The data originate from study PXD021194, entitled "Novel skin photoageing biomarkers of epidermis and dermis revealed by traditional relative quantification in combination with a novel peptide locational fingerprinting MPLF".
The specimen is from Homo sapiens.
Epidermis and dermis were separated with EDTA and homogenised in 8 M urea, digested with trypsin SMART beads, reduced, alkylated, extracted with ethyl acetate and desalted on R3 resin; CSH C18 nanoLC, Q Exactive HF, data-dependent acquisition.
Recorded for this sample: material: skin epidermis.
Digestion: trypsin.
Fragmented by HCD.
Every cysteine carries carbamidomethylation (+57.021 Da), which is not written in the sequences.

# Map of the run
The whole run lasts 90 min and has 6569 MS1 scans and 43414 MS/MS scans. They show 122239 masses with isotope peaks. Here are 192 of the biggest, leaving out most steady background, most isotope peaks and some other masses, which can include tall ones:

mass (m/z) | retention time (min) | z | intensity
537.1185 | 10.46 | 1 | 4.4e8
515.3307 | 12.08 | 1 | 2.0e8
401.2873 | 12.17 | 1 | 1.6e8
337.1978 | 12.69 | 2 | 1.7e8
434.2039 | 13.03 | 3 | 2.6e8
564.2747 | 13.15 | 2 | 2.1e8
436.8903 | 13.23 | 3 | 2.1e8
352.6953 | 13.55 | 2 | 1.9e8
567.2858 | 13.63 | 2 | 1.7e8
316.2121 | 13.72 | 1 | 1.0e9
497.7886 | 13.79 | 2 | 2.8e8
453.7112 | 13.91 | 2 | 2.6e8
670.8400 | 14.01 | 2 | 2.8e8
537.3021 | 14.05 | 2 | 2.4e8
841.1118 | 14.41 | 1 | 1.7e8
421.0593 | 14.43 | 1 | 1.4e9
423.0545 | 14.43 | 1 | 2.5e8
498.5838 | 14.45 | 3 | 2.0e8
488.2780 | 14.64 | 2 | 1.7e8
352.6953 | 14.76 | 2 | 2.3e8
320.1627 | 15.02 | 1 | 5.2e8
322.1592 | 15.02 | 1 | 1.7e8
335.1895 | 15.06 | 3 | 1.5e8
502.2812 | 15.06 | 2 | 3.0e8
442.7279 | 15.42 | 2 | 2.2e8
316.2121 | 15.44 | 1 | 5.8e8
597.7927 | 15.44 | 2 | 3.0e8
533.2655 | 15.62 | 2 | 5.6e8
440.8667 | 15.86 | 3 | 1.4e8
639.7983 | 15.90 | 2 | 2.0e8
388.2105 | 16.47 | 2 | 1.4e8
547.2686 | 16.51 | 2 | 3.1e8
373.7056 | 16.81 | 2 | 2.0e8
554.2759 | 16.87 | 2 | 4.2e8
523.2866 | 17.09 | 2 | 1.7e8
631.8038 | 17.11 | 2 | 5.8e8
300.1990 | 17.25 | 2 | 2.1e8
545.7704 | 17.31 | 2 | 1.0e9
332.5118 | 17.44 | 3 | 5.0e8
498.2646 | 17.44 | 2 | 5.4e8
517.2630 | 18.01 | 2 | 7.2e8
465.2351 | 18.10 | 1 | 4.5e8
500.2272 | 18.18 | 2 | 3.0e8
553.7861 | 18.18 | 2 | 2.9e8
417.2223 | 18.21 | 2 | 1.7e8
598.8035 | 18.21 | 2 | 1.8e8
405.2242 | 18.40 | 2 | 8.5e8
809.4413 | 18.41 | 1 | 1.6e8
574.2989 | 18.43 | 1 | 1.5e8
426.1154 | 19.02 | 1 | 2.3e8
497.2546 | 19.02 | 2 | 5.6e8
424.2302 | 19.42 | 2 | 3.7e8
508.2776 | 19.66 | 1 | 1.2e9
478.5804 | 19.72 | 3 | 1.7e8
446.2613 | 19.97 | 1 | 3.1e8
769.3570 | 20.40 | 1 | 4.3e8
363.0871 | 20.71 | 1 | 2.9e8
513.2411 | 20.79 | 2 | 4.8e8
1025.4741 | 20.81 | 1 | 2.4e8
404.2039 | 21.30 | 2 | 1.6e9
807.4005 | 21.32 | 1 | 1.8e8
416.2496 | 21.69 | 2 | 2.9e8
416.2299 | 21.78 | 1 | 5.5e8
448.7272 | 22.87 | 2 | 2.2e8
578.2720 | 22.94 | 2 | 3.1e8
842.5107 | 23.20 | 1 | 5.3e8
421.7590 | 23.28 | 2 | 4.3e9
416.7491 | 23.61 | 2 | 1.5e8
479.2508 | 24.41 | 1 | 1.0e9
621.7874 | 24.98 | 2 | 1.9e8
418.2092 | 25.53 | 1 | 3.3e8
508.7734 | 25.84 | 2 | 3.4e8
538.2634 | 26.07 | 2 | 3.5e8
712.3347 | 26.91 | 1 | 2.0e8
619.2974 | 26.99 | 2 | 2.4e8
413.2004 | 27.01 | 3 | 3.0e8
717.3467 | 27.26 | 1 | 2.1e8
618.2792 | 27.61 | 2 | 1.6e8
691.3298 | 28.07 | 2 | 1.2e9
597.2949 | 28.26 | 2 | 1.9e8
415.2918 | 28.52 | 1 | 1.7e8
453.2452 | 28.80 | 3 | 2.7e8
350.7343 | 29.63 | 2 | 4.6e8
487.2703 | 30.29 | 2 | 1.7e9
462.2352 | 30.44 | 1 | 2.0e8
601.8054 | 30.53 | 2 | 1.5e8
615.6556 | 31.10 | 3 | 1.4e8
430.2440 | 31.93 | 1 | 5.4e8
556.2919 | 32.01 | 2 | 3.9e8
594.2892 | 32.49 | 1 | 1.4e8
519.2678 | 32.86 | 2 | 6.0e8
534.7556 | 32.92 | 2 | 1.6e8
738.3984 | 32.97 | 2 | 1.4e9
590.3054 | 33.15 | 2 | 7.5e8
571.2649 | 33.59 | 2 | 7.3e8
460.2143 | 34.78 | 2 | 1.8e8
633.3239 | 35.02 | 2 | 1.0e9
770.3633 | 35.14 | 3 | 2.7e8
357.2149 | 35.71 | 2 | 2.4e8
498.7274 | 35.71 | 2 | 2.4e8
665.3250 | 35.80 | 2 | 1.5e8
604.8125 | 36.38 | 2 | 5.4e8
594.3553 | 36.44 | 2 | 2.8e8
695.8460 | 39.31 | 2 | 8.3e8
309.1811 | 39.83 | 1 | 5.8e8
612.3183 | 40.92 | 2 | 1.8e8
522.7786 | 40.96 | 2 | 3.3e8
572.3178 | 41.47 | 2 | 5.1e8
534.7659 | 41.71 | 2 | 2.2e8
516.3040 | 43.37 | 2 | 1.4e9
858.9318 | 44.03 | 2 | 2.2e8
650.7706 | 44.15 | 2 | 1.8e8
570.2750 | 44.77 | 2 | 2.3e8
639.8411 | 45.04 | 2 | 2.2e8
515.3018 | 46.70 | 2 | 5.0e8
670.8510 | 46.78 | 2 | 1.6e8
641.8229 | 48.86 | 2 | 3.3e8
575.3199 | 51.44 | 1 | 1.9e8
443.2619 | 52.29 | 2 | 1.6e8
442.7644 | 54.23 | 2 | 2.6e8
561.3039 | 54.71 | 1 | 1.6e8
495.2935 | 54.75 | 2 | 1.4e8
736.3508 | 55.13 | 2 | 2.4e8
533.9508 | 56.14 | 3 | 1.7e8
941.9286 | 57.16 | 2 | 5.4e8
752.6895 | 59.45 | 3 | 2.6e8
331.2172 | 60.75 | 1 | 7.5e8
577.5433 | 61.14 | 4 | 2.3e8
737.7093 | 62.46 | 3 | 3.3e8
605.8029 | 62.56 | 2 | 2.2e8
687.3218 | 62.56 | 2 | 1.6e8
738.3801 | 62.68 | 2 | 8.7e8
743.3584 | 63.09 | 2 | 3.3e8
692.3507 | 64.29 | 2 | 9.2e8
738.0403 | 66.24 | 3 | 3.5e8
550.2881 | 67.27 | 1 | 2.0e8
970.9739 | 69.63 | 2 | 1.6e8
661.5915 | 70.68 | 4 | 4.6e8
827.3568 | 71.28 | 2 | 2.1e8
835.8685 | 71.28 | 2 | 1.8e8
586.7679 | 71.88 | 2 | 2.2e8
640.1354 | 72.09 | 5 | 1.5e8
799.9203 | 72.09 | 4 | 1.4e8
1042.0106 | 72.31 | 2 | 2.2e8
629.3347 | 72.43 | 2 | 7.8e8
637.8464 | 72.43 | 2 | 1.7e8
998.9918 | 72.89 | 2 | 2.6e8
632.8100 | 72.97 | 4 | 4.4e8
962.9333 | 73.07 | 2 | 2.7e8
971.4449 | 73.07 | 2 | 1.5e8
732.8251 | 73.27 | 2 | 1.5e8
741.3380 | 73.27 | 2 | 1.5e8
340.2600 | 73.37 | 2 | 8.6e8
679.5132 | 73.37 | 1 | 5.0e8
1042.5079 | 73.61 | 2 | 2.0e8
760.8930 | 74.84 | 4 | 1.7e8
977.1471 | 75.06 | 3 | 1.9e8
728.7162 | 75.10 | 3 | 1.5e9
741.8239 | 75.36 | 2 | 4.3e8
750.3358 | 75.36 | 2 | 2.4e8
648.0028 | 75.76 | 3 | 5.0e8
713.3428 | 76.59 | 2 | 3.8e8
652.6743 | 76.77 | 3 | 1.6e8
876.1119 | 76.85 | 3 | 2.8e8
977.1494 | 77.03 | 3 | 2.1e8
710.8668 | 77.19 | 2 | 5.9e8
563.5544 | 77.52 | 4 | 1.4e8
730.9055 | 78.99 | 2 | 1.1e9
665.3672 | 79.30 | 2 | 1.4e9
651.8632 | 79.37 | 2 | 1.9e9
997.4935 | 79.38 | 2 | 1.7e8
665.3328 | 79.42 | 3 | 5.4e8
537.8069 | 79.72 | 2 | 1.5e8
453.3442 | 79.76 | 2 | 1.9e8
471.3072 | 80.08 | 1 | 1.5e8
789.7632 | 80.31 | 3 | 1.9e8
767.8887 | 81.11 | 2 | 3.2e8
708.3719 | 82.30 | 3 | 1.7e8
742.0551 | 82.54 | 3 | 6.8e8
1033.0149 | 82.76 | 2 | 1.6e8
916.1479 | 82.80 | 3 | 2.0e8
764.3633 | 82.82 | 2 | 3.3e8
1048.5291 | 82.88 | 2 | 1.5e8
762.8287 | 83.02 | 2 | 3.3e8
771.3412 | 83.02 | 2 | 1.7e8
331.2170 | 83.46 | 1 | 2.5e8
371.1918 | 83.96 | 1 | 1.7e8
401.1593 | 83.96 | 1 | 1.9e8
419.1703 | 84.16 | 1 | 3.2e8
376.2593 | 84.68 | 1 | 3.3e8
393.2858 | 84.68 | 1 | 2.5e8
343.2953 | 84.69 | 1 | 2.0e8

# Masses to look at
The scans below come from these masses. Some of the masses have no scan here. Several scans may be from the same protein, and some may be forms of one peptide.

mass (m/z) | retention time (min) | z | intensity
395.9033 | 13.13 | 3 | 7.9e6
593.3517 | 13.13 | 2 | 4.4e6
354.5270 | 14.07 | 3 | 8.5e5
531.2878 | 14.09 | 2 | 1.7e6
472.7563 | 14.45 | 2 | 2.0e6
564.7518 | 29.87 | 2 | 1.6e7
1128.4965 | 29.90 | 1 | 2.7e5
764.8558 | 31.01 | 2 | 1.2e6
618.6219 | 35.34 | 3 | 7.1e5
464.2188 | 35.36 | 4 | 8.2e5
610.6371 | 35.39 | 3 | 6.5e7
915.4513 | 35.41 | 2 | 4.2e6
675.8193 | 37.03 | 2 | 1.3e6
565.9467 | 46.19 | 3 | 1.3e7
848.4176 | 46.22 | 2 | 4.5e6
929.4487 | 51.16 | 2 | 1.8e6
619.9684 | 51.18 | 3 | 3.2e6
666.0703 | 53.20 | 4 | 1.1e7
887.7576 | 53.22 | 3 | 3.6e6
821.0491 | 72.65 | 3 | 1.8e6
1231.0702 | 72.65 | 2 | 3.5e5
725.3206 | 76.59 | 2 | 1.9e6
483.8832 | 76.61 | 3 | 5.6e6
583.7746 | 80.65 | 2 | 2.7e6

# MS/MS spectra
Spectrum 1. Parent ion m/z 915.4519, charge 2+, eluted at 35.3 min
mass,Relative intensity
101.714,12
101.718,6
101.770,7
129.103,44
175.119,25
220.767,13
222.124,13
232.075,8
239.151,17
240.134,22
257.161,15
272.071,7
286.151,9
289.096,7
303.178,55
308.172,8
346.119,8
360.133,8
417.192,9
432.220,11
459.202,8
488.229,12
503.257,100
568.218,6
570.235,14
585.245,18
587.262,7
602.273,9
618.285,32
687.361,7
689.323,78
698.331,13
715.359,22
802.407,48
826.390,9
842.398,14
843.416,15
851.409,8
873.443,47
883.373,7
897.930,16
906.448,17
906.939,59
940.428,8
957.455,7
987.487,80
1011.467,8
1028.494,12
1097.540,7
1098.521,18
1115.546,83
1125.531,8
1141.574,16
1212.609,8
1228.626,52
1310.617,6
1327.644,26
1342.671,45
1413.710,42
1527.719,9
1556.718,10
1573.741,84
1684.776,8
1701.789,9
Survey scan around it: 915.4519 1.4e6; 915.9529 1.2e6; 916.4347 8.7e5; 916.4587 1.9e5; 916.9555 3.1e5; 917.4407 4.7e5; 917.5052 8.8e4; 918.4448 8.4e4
Call: KQCANLQNAIADAEQR
Estimated probability: 99%
Source protein: Keratin, type II cytoskeletal 5 (KRT5, P13647) (or a close relative)
Assigned peaks:
175.119 → y1
232.075 → internal CA
239.151 → b2-H2O
240.134 → b2-NH3
257.161 → b2
286.151 → y2-NH3
289.096 → internal QC
303.178 → y2
346.119 → internal CAN
360.133 → internal QCA
417.192 → b3
432.220 → y3
459.202 → internal CANL
488.229 → b4
503.257 → y4
585.245 → b5-NH3
602.273 → b5
618.285 → y5
687.361 → a6
689.323 → y6
698.331 → b6-NH3
715.359 → b6
802.407 → y7
826.390 → b7-NH3
842.398 → y15-H2O^2+
843.416 → b7
851.409 → y15^2+
873.443 → y8
906.448 → precursor-H2O^2+
906.939 → precursor-NH3^2+
940.428 → b8-NH3
957.455 → b8
987.487 → y9
1011.467 → b9-NH3
1028.494 → b9
1097.540 → y10-H2O
1098.521 → y10-NH3
1115.546 → y10
1141.574 → b10
1212.609 → b11
1228.626 → y11
1310.617 → b12-NH3
1327.644 → b12
1342.671 → y12
1413.710 → y13
1527.719 → b14
1556.718 → y14-NH3
1573.741 → y14
1684.776 → y15-NH3
1701.789 → y15

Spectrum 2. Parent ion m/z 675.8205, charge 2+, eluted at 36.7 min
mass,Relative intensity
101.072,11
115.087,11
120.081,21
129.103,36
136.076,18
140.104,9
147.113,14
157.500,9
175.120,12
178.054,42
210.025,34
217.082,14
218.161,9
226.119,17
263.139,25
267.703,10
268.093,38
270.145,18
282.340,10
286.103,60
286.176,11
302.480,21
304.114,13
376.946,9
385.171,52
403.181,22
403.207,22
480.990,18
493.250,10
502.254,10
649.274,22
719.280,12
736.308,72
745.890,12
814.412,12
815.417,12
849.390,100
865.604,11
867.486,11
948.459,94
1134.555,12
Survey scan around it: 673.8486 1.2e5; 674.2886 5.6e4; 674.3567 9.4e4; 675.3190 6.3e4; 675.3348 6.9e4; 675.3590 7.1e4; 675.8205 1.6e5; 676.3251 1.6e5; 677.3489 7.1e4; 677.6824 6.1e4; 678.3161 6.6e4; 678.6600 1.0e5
Call: DTSVVLSMDNNR
Estimated probability: 99%
Source protein: Keratin, type II cytoskeletal 5 (KRT5, P13647) (or a close relative)
Assigned peaks:
175.120 → y1
217.082 → b2
286.103 → b3-H2O
286.176 → internal SVV
304.114 → b3
385.171 → b4-H2O
403.181 → b4
403.207 → y3
502.254 → b5
649.274 → y5
719.280 → y6-NH3
736.308 → y6
849.390 → y7
948.459 → y8
1134.555 → y10

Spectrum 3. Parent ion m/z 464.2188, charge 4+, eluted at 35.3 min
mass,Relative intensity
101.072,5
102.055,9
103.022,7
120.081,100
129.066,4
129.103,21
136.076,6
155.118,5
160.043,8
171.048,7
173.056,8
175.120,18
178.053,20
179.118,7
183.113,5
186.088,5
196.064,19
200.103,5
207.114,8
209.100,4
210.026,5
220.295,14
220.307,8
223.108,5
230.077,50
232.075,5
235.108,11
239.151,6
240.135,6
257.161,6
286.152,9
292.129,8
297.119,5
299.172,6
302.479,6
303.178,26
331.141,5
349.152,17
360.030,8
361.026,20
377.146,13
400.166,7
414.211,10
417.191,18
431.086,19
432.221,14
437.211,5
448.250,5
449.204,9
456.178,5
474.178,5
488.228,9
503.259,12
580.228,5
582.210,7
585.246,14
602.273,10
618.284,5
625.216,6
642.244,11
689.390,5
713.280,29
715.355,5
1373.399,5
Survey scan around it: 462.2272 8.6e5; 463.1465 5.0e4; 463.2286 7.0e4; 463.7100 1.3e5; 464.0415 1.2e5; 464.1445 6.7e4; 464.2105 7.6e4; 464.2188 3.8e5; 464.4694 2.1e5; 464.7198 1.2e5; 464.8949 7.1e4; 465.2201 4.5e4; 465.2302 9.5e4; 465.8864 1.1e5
Relative to scan 1, this peptide measures about 23.96 Da heavier. The peaks in common include that scan's b3, b4, b5, b6, y1, y2, y3 and y4. Moved by the same mass: scan 1's y5 to 642.244, y6 to 713.280.
Call: KQCANLQNAIADAEQR, carrying an aluminium ion in place of three protons (+23.958 Da) at an undetermined site
Estimated probability: 90%
Source protein: Keratin, type II cytoskeletal 5 (KRT5, P13647) (or a close relative)
Assigned peaks:
101.072 → immonium Q
102.055 → immonium E
175.120 → y1
209.100 → b3^2+
239.151 → b2-H2O
240.135 → b2-NH3
257.161 → b2
286.152 → y2-NH3
299.172 → internal ANL
303.178 → y2
400.166 → b3-NH3
414.211 → y3-H2O
417.191 → b3
432.221 → y3
449.204 → y8^2+
474.178 → internal QCAN
488.228 → b4
503.259 → y4
585.246 → b5-NH3
602.273 → b5
618.284 → y11-NH3^2+
625.216 → y5-NH3
642.244 → y5
713.280 → y6
715.355 → b6

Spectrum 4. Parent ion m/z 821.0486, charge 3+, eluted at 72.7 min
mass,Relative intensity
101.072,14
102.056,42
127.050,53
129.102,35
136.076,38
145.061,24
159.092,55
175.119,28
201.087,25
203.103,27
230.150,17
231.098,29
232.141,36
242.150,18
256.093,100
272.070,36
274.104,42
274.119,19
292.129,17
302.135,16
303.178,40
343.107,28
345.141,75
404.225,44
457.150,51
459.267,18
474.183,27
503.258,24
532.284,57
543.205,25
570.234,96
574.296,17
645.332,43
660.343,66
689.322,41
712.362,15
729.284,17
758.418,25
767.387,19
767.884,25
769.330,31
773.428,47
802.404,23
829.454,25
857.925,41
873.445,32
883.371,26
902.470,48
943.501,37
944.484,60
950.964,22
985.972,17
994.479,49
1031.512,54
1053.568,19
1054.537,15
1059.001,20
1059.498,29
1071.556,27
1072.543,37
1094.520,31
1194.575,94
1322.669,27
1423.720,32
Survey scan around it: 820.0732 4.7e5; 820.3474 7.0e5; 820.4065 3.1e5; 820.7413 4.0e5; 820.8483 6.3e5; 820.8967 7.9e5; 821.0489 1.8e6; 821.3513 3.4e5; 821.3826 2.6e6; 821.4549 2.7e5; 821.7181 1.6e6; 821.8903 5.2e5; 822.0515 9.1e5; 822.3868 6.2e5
Call: (carb)-TEAESWYQTKYEELQQTAGR
Estimated probability: 85%
Source protein: Keratin, type II cytoskeletal 5 (KRT5, P13647) (or a close relative)
Assigned peaks:
101.072 → immonium Q
102.056 → immonium E
136.076 → immonium Y
145.061 → b1
159.092 → immonium W
175.119 → y1
201.087 → internal EA
230.150 → internal TK
232.141 → y2
242.150 → internal LQ
256.093 → b2-H2O
274.104 → b2
274.119 → internal SW
292.129 → internal YQ
303.178 → y3
345.141 → b3
404.225 → y4
474.183 → b4
532.284 → y5
543.205 → b5-H2O
660.343 → y6
712.362 → y12^2+
729.284 → b6-H2O
767.387 → y13-H2O^2+
767.884 → y13-NH3^2+
773.428 → y7
857.925 → y14^2+
902.470 → y8
950.964 → y15^2+
985.972 → y16-NH3^2+
994.479 → y16^2+
1031.512 → y9
1059.001 → y17^2+
1059.498 → y17^2+ isotope
1094.520 → y18^2+
1194.575 → y10
1322.669 → y11
1423.720 → y12

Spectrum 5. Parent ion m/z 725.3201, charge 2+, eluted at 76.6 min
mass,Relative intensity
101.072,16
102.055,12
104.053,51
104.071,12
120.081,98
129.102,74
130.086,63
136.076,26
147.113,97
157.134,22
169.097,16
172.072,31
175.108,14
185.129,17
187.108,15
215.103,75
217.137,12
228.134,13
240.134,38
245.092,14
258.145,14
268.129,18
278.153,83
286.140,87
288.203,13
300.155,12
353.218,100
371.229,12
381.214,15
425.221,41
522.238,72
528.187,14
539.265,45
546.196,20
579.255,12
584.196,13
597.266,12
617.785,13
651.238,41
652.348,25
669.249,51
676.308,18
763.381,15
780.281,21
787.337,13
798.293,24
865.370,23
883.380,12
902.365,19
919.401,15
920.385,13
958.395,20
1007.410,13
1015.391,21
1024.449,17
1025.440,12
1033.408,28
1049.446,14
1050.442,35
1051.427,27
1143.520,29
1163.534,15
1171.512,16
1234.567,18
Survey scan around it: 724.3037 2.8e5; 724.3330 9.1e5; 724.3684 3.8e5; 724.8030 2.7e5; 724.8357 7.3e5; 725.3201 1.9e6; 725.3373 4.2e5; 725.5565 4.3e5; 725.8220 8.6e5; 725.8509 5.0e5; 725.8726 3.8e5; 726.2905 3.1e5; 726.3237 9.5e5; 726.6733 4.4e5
Call: VDALMDEINFMK + an aluminium ion in place of three protons (+23.958 Da) (site open)
Estimated probability: 90%
Source protein: Keratin, type II cytoskeletal 5 (KRT5, P13647) (or a close relative)
Assigned peaks:
102.055 → immonium E
104.053 → immonium M
120.081 → immonium F
129.102 → y1-H2O
130.086 → y1-NH3
147.113 → y1
157.134 → internal AL-CO
185.129 → internal AL
187.108 → a2
215.103 → b2
228.134 → internal IN
258.145 → a3
268.129 → b3-H2O
278.153 → y2
286.140 → b3
300.155 → internal DAL
381.214 → b4-H2O
425.221 → y3
522.238 → y4-NH3
539.265 → y4
651.238 → b6-H2O
652.348 → y5
669.249 → b6
763.381 → y6-H2O
780.281 → b7-H2O
798.293 → b7
902.365 → y7-H2O
1007.410 → b9-H2O
1033.408 → y8-H2O

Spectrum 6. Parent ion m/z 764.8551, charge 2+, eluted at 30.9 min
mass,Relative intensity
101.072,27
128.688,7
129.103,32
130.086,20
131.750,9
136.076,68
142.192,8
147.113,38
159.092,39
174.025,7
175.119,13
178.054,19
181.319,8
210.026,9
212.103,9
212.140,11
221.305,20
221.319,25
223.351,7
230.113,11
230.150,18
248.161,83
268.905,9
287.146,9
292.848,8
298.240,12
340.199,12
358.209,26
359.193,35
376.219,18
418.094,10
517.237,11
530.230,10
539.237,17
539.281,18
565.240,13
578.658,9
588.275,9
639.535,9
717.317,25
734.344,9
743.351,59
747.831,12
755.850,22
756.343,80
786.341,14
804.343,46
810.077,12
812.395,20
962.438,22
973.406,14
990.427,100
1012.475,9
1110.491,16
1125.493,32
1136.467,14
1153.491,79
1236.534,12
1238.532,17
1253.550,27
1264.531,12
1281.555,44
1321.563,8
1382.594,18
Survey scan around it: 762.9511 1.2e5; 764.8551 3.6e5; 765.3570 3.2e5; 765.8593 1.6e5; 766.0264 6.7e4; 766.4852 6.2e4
Call: (carb)-SRTEAESWYQTK
Estimated probability: 50%
Source protein: Keratin, type II cytoskeletal 5 (KRT5, P13647) (or a close relative), if the peptide is right
Assigned peaks:
101.072 → immonium Q
129.103 → y1-H2O
130.086 → y1-NH3
136.076 → immonium Y
147.113 → y1
159.092 → immonium W
212.103 → internal QT-H2O
230.113 → internal QT
230.150 → y2-H2O
248.161 → y2
287.146 → b2
358.209 → y3-H2O
359.193 → y3-NH3
376.219 → y3
517.237 → b4
539.281 → y4
565.240 → internal SWYQ
588.275 → b5
717.317 → b6
755.850 → precursor-H2O^2+
756.343 → precursor-NH3^2+
786.341 → b7-H2O
804.343 → b7
812.395 → y6
962.438 → a8
973.406 → b8-NH3
990.427 → b8
1012.475 → y8
1125.493 → a9
1136.467 → b9-NH3
1153.491 → b9
1253.550 → a10
1264.531 → b10-NH3
1281.555 → b10
1382.594 → b11

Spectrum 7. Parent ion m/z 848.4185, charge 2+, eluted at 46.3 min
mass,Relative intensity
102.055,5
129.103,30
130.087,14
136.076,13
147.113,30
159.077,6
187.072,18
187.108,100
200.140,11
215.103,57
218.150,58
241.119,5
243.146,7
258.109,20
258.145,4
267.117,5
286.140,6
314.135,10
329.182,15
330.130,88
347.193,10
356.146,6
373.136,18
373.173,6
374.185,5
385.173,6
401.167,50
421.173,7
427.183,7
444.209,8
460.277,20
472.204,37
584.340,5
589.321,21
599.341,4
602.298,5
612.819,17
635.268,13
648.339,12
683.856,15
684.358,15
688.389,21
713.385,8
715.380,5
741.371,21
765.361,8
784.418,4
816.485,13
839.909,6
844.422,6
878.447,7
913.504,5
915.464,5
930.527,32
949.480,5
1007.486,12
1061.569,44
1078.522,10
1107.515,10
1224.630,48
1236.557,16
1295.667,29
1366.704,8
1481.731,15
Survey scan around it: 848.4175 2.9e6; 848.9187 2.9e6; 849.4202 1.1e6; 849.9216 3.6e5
Call: DVDAAYMNKVELEAK
Estimated probability: 99%
Source protein: Keratin, type II cytoskeletal 5 (KRT5, P13647) (or a close relative)
Assigned peaks:
102.055 → immonium E
129.103 → y1-H2O
130.087 → y1-NH3
136.076 → immonium Y
147.113 → y1
159.077 → internal DA-CO
187.072 → internal DA
187.108 → a2
200.140 → y2-H2O
215.103 → b2
218.150 → y2
243.146 → internal NK
258.109 → internal DAA
286.140 → internal VDA
329.182 → y3-H2O
330.130 → b3
347.193 → y3
373.173 → a4
374.185 → internal MNK
401.167 → b4
421.173 → internal DAAY
444.209 → a5
460.277 → y4
472.204 → b5
589.321 → y5
612.819 → y10^2+
635.268 → b6
648.339 → y11^2+
683.856 → y12^2+
684.358 → y12^2+ isotope
688.389 → y6
741.371 → y13^2+
816.485 → y7
839.909 → precursor-NH3^2+
913.504 → y8-NH3
930.527 → y8
1061.569 → y9
1107.515 → b10
1224.630 → y10
1236.557 → b11
1295.667 → y11
1366.704 → y12
1481.731 → y13

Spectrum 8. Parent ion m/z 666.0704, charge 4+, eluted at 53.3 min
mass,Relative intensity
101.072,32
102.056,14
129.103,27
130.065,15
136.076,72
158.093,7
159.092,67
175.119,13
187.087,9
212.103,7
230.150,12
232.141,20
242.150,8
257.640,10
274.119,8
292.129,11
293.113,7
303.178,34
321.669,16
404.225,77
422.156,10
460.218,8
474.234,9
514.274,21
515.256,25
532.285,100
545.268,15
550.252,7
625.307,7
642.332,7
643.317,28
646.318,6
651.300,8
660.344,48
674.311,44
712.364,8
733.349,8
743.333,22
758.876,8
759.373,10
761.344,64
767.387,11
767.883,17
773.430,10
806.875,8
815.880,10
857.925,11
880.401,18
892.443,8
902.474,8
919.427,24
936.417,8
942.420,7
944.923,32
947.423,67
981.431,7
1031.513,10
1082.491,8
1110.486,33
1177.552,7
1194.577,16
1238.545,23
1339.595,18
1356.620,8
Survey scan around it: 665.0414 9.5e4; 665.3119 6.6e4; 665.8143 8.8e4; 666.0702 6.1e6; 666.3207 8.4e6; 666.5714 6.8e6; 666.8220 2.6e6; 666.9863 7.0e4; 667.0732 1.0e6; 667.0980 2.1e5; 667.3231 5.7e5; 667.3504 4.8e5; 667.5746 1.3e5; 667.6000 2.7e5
Compared with scan 4, this peptide measures about 200.13 Da heavier. Shared peaks include scan 4's y5, y6, y7, y8, y9, y10, y12^2+ and y14^2+. Moved by the same mass: that scan's b2 to 474.234 (b4 here), b3 to 545.268 (b5 here), b4 to 674.311 (b6 here).
Call: SRTEAESWYQTKYEELQQTAGR
Estimated probability: 99%
Source protein: Keratin, type II cytoskeletal 5 (KRT5, P13647) (or a close relative)
Assigned peaks:
101.072 → immonium Q
102.056 → immonium E
136.076 → immonium Y
158.093 → y1-NH3
159.092 → immonium W
175.119 → y1
230.150 → internal TK
232.141 → y2
242.150 → internal LQ
257.640 → y5-H2O^2+
274.119 → internal SW
292.129 → internal YQ
293.113 → internal YE
303.178 → y3
321.669 → y6-H2O^2+
404.225 → y4
422.156 → internal YEE
474.234 → b4
514.274 → y5-H2O
515.256 → y5-NH3
532.285 → y5
545.268 → b5
550.252 → internal KYEE
642.332 → y6-H2O
643.317 → y6-NH3
646.318 → a6
660.344 → y6
674.311 → b6
712.364 → y12^2+
733.349 → a7
743.333 → b7-H2O
761.344 → b7
767.387 → y13-H2O^2+
767.883 → y13-NH3^2+
773.430 → y7
806.875 → b13-H2O^2+
815.880 → b13^2+
857.925 → y14^2+
880.401 → b14^2+
902.474 → y8
919.427 → a8
936.417 → b15-NH3^2+
944.923 → b15^2+
947.423 → b8
1031.513 → y9
1082.491 → a9
1110.486 → b9
1177.552 → y10-NH3
1194.577 → y10
1238.545 → b10
1339.595 → b11

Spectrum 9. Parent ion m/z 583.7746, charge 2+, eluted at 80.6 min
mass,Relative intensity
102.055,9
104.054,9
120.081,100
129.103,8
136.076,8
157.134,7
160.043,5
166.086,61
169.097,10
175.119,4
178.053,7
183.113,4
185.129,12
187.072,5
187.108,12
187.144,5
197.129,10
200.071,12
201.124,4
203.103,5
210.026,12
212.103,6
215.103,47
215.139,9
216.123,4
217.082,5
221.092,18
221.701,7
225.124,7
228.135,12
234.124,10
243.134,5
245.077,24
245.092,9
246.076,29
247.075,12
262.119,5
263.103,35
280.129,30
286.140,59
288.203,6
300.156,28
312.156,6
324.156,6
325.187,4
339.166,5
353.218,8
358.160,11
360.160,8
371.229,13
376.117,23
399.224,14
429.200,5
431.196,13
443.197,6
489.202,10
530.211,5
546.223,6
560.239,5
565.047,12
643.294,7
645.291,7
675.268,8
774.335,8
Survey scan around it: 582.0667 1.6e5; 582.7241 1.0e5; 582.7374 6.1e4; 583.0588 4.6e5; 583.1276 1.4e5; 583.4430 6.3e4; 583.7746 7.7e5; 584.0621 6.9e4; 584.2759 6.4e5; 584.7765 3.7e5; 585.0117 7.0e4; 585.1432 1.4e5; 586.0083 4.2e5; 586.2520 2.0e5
Call: VDALMDEINF
Estimated probability: 99%
Source protein: Keratin, type II cytoskeletal 5 (KRT5, P13647) (or a close relative)
Assigned peaks:
102.055 → immonium E
104.054 → immonium M
120.081 → immonium F
157.134 → internal AL-CO
166.086 → y1
185.129 → internal AL
187.072 → internal DA
187.108 → a2
215.103 → b2
215.139 → internal EI-CO
217.082 → internal DE-CO
225.124 → internal EI-H2O
228.135 → internal IN
243.134 → internal EI
245.077 → internal DE
247.075 → internal MD
262.119 → y2-H2O
263.103 → y2-NH3
280.129 → y2
286.140 → b3
300.156 → internal DAL
358.160 → internal DEI
360.160 → internal LMD
371.229 → a4
376.117 → internal MDE
399.224 → b4
431.196 → internal DALM
489.202 → internal LMDE
645.291 → b6
774.335 → b7

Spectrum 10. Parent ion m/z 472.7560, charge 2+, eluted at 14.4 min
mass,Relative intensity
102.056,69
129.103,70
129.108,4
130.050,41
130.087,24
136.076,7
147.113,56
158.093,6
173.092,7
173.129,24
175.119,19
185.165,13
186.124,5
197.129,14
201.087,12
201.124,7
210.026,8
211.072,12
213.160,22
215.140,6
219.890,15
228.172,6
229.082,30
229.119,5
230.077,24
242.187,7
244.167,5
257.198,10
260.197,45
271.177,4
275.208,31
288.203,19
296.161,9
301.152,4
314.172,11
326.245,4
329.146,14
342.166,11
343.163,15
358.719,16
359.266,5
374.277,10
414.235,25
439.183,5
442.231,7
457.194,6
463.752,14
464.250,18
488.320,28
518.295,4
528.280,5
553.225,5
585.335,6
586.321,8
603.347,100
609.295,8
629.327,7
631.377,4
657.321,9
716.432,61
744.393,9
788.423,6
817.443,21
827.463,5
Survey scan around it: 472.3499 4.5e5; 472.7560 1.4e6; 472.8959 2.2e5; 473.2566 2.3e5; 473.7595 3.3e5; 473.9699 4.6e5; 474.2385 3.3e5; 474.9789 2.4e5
Call: (fo)-AEIDNVKK
Estimated probability: 85%
Source protein: Keratin, type II cytoskeletal 5 (KRT5, P13647) (or a close relative)
Assigned peaks:
102.056 → immonium E
129.103 → y1-H2O
130.087 → y1-NH3
147.113 → y1
201.087 → a2
201.124 → internal ID-CO
211.072 → b2-H2O
228.172 → internal VK
229.082 → b2
229.119 → internal ID
230.077 → internal DN
257.198 → y2-H2O
275.208 → y2
314.172 → a3
329.146 → internal DNV
342.166 → b3
343.163 → internal IDN
358.719 → y6^2+
374.277 → y3
414.235 → y7-H2O^2+
439.183 → b4-H2O
442.231 → internal IDNV
457.194 → b4
463.752 → precursor-H2O^2+
488.320 → y4
553.225 → b5-H2O
585.335 → y5-H2O
586.321 → y5-NH3
603.347 → y5
716.432 → y6
827.463 → y7-H2O

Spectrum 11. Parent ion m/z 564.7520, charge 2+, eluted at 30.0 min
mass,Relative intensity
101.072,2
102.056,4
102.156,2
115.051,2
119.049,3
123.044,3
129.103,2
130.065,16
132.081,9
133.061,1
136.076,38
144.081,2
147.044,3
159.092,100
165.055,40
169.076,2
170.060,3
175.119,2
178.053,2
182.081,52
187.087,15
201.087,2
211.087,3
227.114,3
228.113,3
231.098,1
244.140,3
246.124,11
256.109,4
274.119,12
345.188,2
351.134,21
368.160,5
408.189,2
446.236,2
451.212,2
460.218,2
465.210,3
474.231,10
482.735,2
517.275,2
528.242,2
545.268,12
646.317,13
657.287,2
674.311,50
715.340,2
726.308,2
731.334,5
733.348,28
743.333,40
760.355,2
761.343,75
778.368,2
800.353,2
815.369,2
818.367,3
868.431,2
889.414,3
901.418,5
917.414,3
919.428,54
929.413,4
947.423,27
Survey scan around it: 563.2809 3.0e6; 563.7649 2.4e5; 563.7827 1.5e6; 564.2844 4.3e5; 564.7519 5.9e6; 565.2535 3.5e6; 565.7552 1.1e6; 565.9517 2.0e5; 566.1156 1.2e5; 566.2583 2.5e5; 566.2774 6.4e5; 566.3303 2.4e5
Relative to scan 8, the neutral mass is about 1532.76 Da lighter. Recurring here: that scan's b4, b5, b6, b7 and b8.
Call: SRTEAESWY
Estimated probability: 99%
Source protein: Keratin, type II cytoskeletal 5 (KRT5, P13647) (or a close relative)
Assigned peaks:
102.056 → immonium E
136.076 → immonium Y
159.092 → immonium W
182.081 → y1
201.087 → internal EA
227.114 → b2-NH3
231.098 → internal TE
244.140 → b2
246.124 → internal SW-CO
256.109 → internal SW-H2O
274.119 → internal SW
345.188 → b3
368.160 → y2
446.236 → a4
465.210 → b8-H2O^2+
474.231 → b4
517.275 → a5
528.242 → b5-NH3
545.268 → b5
646.317 → a6
657.287 → b6-NH3
674.311 → b6
733.348 → a7
743.333 → b7-H2O
761.343 → b7
919.428 → a8
929.413 → b8-H2O
947.423 → b8

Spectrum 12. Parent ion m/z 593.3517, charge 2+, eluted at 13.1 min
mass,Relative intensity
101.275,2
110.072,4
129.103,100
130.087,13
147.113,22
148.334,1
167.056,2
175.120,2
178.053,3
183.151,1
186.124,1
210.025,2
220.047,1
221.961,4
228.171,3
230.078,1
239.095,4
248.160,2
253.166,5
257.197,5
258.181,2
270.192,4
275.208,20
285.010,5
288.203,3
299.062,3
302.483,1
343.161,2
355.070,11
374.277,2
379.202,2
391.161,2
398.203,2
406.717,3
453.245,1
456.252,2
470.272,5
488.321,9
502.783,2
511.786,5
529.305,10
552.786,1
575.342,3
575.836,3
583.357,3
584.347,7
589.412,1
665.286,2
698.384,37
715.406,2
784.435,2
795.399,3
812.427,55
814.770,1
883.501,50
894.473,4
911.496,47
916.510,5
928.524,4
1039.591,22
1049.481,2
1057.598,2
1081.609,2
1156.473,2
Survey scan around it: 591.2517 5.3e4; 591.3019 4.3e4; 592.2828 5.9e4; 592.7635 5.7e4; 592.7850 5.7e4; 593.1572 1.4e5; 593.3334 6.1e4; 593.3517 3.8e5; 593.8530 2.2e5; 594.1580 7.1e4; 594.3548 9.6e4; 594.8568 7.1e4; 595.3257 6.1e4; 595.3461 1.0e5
Relative to scan 10, the neutral mass is about 241.19 Da heavier. Recurring here: scan 10's y1, y2, y3 and y4. Shifted by that mass: scan 10's b2 to 470.272 (b4 here), b3 to 583.357 (b5 here), b4 to 698.384 (b6 here).
Call: LRAEIDNVKK
Estimated probability: 99%
Source protein: Keratin, type II cytoskeletal 5 (KRT5, P13647) (or a close relative)
Assigned peaks:
129.103 → y1-H2O
130.087 → y1-NH3
147.113 → y1
228.171 → internal VK
230.078 → internal DN
253.166 → b2-NH3
257.197 → y2-H2O
258.181 → y2-NH3
270.192 → b2
275.208 → y2
343.161 → internal IDN
374.277 → y3
398.203 → b7-NH3^2+
406.717 → b7^2+
453.245 → b4-NH3
456.252 → b8^2+
470.272 → b4
488.321 → y4
511.786 → b9-NH3^2+
583.357 → b5
584.347 → precursor-H2O^2+
698.384 → b6
784.435 → a7
795.399 → b7-NH3
812.427 → b7
883.501 → a8
894.473 → b8-NH3
911.496 → b8
916.510 → y8
1039.591 → b9

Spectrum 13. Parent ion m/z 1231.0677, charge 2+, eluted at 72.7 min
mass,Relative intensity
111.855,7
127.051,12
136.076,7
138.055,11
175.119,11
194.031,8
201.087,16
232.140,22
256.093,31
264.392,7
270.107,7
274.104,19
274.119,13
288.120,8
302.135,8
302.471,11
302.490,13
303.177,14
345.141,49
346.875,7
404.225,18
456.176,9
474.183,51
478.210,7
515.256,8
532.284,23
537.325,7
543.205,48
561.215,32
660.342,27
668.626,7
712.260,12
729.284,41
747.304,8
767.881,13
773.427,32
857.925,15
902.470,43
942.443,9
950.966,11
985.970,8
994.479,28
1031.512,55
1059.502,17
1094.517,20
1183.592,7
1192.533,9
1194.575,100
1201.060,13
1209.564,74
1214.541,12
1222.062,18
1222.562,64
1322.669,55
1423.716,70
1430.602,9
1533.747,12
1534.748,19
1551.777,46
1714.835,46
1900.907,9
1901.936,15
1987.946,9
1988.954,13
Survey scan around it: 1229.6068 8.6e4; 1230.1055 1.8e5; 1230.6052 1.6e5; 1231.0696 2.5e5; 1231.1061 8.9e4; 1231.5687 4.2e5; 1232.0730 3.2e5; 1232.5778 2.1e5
Same neutral mass as scan 4, at another charge and at about the same time. Recurring here: that scan's y9, y10, y11, y12, y14^2+, y15^2+, y16^2+ and y18^2+.
Call: (carb)-TEAESWYQTKYEELQQTAGR
Estimated probability: 90%
Source protein: Keratin, type II cytoskeletal 5 (KRT5, P13647) (or a close relative)
Assigned peaks:
136.076 → immonium Y
175.119 → y1
201.087 → internal EA
232.140 → y2
256.093 → b2-H2O
270.107 → internal AES-H2O
274.104 → b2
274.119 → internal SW
288.120 → internal AES
303.177 → y3
345.141 → b3
404.225 → y4
456.176 → b4-H2O
474.183 → b4
478.210 → internal WYQ
515.256 → y5-NH3
532.284 → y5
543.205 → b5-H2O
561.215 → b5
660.342 → y6
729.284 → b6-H2O
767.881 → y13-NH3^2+
773.427 → y7
857.925 → y14^2+
902.470 → y8
942.443 → y15-NH3^2+
950.966 → y15^2+
985.970 → y16-NH3^2+
994.479 → y16^2+
1031.512 → y9
1094.517 → y18^2+
1194.575 → y10
1222.062 → precursor-H2O^2+
1222.562 → precursor-NH3^2+
1322.669 → y11
1423.716 → y12
1534.748 → y13-NH3
1551.777 → y13
1714.835 → y14
1900.907 → y15
1987.946 → y16
1988.954 → y16 isotope

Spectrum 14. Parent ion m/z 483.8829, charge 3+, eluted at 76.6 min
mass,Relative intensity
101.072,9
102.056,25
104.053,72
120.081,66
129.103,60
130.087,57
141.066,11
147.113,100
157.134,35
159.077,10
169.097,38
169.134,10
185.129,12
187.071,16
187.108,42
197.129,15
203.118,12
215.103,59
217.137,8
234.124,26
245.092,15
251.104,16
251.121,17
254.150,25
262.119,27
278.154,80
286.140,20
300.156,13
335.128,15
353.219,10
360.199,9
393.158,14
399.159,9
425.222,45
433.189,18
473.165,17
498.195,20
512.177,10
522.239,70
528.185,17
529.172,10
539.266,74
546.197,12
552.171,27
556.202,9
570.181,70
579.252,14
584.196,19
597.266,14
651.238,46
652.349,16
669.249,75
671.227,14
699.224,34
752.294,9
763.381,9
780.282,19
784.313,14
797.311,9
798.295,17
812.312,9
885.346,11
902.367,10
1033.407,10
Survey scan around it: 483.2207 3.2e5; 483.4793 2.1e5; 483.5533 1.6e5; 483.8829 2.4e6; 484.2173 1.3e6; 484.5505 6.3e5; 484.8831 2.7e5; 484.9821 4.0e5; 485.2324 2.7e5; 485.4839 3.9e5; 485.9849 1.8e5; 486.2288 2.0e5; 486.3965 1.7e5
The same neutral mass as scan 5, at another charge and at about the same time. The peaks in common include scan 5's b3, b6, b7, y1, y2, y3, y4 and y5.
Call: VDALMDEINFMK with an aluminium ion in place of three protons (+23.958 Da); the site is not settled
Estimated probability: 90%
Source protein: Keratin, type II cytoskeletal 5 (KRT5, P13647) (or a close relative)
Assigned peaks:
102.056 → immonium E
104.053 → immonium M
120.081 → immonium F
129.103 → y1-H2O
130.087 → y1-NH3
147.113 → y1
157.134 → internal AL-CO
159.077 → internal DA-CO
185.129 → internal AL
187.071 → internal DA
187.108 → a2
215.103 → b2
234.124 → internal NF-CO
262.119 → internal NF
278.154 → y2
286.140 → b3
300.156 → internal DAL
393.158 → internal NFM
425.222 → y3
522.239 → y4-NH3
539.266 → y4
651.238 → b6-H2O
652.349 → y5
669.249 → b6
763.381 → y6-H2O
780.282 → b7-H2O
798.295 → b7
902.367 → y7-H2O
1033.407 → y8-H2O

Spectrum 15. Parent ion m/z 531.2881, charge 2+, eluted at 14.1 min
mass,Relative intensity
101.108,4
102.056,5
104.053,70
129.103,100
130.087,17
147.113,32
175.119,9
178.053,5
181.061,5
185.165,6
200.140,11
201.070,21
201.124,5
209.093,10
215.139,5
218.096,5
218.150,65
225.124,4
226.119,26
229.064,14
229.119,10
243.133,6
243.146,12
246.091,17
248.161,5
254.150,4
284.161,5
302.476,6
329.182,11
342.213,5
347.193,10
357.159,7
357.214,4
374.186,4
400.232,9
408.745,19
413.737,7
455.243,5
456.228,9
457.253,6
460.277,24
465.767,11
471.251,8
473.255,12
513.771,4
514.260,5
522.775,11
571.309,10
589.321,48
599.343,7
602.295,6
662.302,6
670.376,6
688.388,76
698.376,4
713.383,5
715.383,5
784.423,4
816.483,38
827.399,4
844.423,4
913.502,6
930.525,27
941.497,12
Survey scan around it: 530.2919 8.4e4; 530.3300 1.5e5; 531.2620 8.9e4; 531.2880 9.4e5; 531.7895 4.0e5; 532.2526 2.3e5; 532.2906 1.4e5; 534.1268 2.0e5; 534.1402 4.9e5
Relative to scan 7, the neutral mass is about 634.26 Da lighter. Recurring here: that scan's y1, y2, y3, y4, y5, y6, y7 and y8. Moved by the same mass: scan 7's b10 to 473.255 (b4 here), b11 to 602.295 (b5 here).
Call: MNKVELEAK
Estimated probability: 99%
Source protein: Keratin, type II cytoskeletal 5 (KRT5, P13647) (or a close relative)
Assigned peaks:
101.108 → immonium K
102.056 → immonium E
104.053 → immonium M
129.103 → y1-H2O
130.087 → y1-NH3
147.113 → y1
200.140 → y2-H2O
201.124 → y2-NH3
215.139 → internal EL-CO
218.096 → a2
218.150 → y2
225.124 → internal EL-H2O
229.064 → b2-NH3
229.119 → internal VE
243.133 → internal EL
243.146 → internal NK
246.091 → b2
329.182 → y3-H2O
342.213 → internal NKV
347.193 → y3
357.159 → b3-NH3
357.214 → internal KVE
374.186 → b3
400.232 → y7-NH3^2+
408.745 → y7^2+
455.243 → b4-H2O
456.228 → b4-NH3
457.253 → y8-NH3^2+
460.277 → y4
465.767 → y8^2+
473.255 → b4
522.775 → precursor-NH3^2+
571.309 → y5-H2O
589.321 → y5
602.295 → b5
670.376 → y6-H2O
688.388 → y6
715.383 → b6
816.483 → y7
827.399 → b7-NH3
844.423 → b7
913.502 → y8-NH3
930.525 → y8

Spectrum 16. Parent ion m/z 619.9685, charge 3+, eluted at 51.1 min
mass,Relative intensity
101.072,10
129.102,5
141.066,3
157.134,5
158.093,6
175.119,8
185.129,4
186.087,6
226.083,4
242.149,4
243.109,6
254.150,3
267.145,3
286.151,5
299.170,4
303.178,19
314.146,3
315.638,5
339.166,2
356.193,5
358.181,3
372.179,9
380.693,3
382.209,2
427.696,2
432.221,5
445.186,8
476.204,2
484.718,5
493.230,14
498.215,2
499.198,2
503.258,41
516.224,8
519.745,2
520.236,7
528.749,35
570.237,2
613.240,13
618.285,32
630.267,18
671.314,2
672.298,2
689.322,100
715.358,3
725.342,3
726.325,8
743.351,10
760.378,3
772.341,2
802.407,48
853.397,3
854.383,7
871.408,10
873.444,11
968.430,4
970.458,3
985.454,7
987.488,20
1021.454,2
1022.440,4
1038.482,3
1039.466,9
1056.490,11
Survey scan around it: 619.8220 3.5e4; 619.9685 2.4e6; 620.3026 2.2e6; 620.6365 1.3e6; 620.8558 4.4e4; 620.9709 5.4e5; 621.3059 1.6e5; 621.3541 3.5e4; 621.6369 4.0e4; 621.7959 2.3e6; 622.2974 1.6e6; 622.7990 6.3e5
Against scan 1, the neutral mass is about 27.99 Da heavier. Recurring here: that scan's y2, y3, y4, y5, y6, y7, y8 and y9. Moved by the same mass: scan 1's b3 to 445.186, b4 to 516.224, b5 to 630.267, b6 to 743.351, b7 to 871.408.
Call: (fo)-KQCANLQNAIADAEQR
Estimated probability: 85%
Source protein: Keratin, type II cytoskeletal 5 (KRT5, P13647) (or a close relative)
Assigned peaks:
101.072 → immonium Q
129.102 → a1
157.134 → internal AI-CO
158.093 → y1-NH3
175.119 → y1
185.129 → internal AI
186.087 → internal AN
242.149 → internal LQ
243.109 → internal QN
267.145 → b2-H2O
286.151 → y2-NH3
299.170 → internal ANL
303.178 → y2
314.146 → internal QNA
315.638 → b5^2+
356.193 → internal NLQ
372.179 → b6^2+
427.696 → b7-NH3^2+
432.221 → y3
445.186 → b3
484.718 → b8-NH3^2+
493.230 → b8^2+
498.215 → b4-H2O
499.198 → b4-NH3
503.258 → y4
516.224 → b4
519.745 → b9-H2O^2+
520.236 → b9-NH3^2+
528.749 → b9^2+
613.240 → b5-NH3
618.285 → y5
630.267 → b5
671.314 → y6-H2O
672.298 → y6-NH3
689.322 → y6
715.358 → a6
725.342 → b6-H2O
726.325 → b6-NH3
743.351 → b6
802.407 → y7
853.397 → b7-H2O
854.383 → b7-NH3
871.408 → b7
873.444 → y8
968.430 → b8-NH3
970.458 → y9-NH3
985.454 → b8
987.488 → y9
1038.482 → b9-H2O
1039.466 → b9-NH3
1056.490 → b9

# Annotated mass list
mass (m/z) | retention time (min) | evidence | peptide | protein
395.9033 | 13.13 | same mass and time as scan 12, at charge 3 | LRAEIDNVKK | KRT5 (or a close relative)
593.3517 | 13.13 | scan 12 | LRAEIDNVKK | KRT5 (or a close relative)
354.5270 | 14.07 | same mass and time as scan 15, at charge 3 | MNKVELEAK | KRT5 (or a close relative)
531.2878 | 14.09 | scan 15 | MNKVELEAK | KRT5 (or a close relative)
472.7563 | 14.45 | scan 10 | (fo)-AEIDNVKK | KRT5 (or a close relative)
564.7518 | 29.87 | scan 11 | SRTEAESWY | KRT5 (or a close relative)
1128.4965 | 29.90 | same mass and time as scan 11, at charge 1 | SRTEAESWY | KRT5 (or a close relative)
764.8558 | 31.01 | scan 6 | (carb)-SRTEAESWYQTK (only a guess) | KRT5 (or a close relative), if the peptide is right
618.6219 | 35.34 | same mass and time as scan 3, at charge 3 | KQCANLQNAIADAEQR with an aluminium ion in place of three protons (+23.958 Da) (unlocalised) | KRT5 (or a close relative)
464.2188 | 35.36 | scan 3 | KQCANLQNAIADAEQR plus an aluminium ion in place of three protons (+23.958 Da), site not determined | KRT5 (or a close relative)
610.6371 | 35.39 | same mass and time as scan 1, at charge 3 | KQCANLQNAIADAEQR | KRT5 (or a close relative)
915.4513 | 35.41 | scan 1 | KQCANLQNAIADAEQR | KRT5 (or a close relative)
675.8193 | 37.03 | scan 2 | DTSVVLSMDNNR | KRT5 (or a close relative)
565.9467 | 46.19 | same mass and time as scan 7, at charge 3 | DVDAAYMNKVELEAK | KRT5 (or a close relative)
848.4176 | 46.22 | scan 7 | DVDAAYMNKVELEAK | KRT5 (or a close relative)
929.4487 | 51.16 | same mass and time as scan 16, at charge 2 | (fo)-KQCANLQNAIADAEQR | KRT5 (or a close relative)
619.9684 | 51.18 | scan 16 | (fo)-KQCANLQNAIADAEQR | KRT5 (or a close relative)
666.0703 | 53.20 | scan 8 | SRTEAESWYQTKYEELQQTAGR | KRT5 (or a close relative)
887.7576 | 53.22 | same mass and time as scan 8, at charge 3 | SRTEAESWYQTKYEELQQTAGR | KRT5 (or a close relative)
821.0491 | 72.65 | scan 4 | (carb)-TEAESWYQTKYEELQQTAGR | KRT5 (or a close relative)
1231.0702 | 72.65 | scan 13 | (carb)-TEAESWYQTKYEELQQTAGR | KRT5 (or a close relative)
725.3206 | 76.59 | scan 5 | VDALMDEINFMK with an aluminium ion in place of three protons (+23.958 Da); the site is not settled | KRT5 (or a close relative)
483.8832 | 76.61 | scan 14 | VDALMDEINFMK, carrying an aluminium ion in place of three protons (+23.958 Da) at an undetermined site | KRT5 (or a close relative)
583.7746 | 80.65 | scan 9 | VDALMDEINF | KRT5 (or a close relative)

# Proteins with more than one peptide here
- Scans 1, 2, 3, 4, 5, 7, 8, 9, 10, 11, 12, 13, 14, 15 and 16: 11 peptides of Keratin, type II cytoskeletal 5 (KRT5, P13647). These scans cover residues 278-304, 320-331, 353-374 and 396-420 of its 590 residues. 3 of the peptides could also come from a close relative. Scan 6 may belong here too.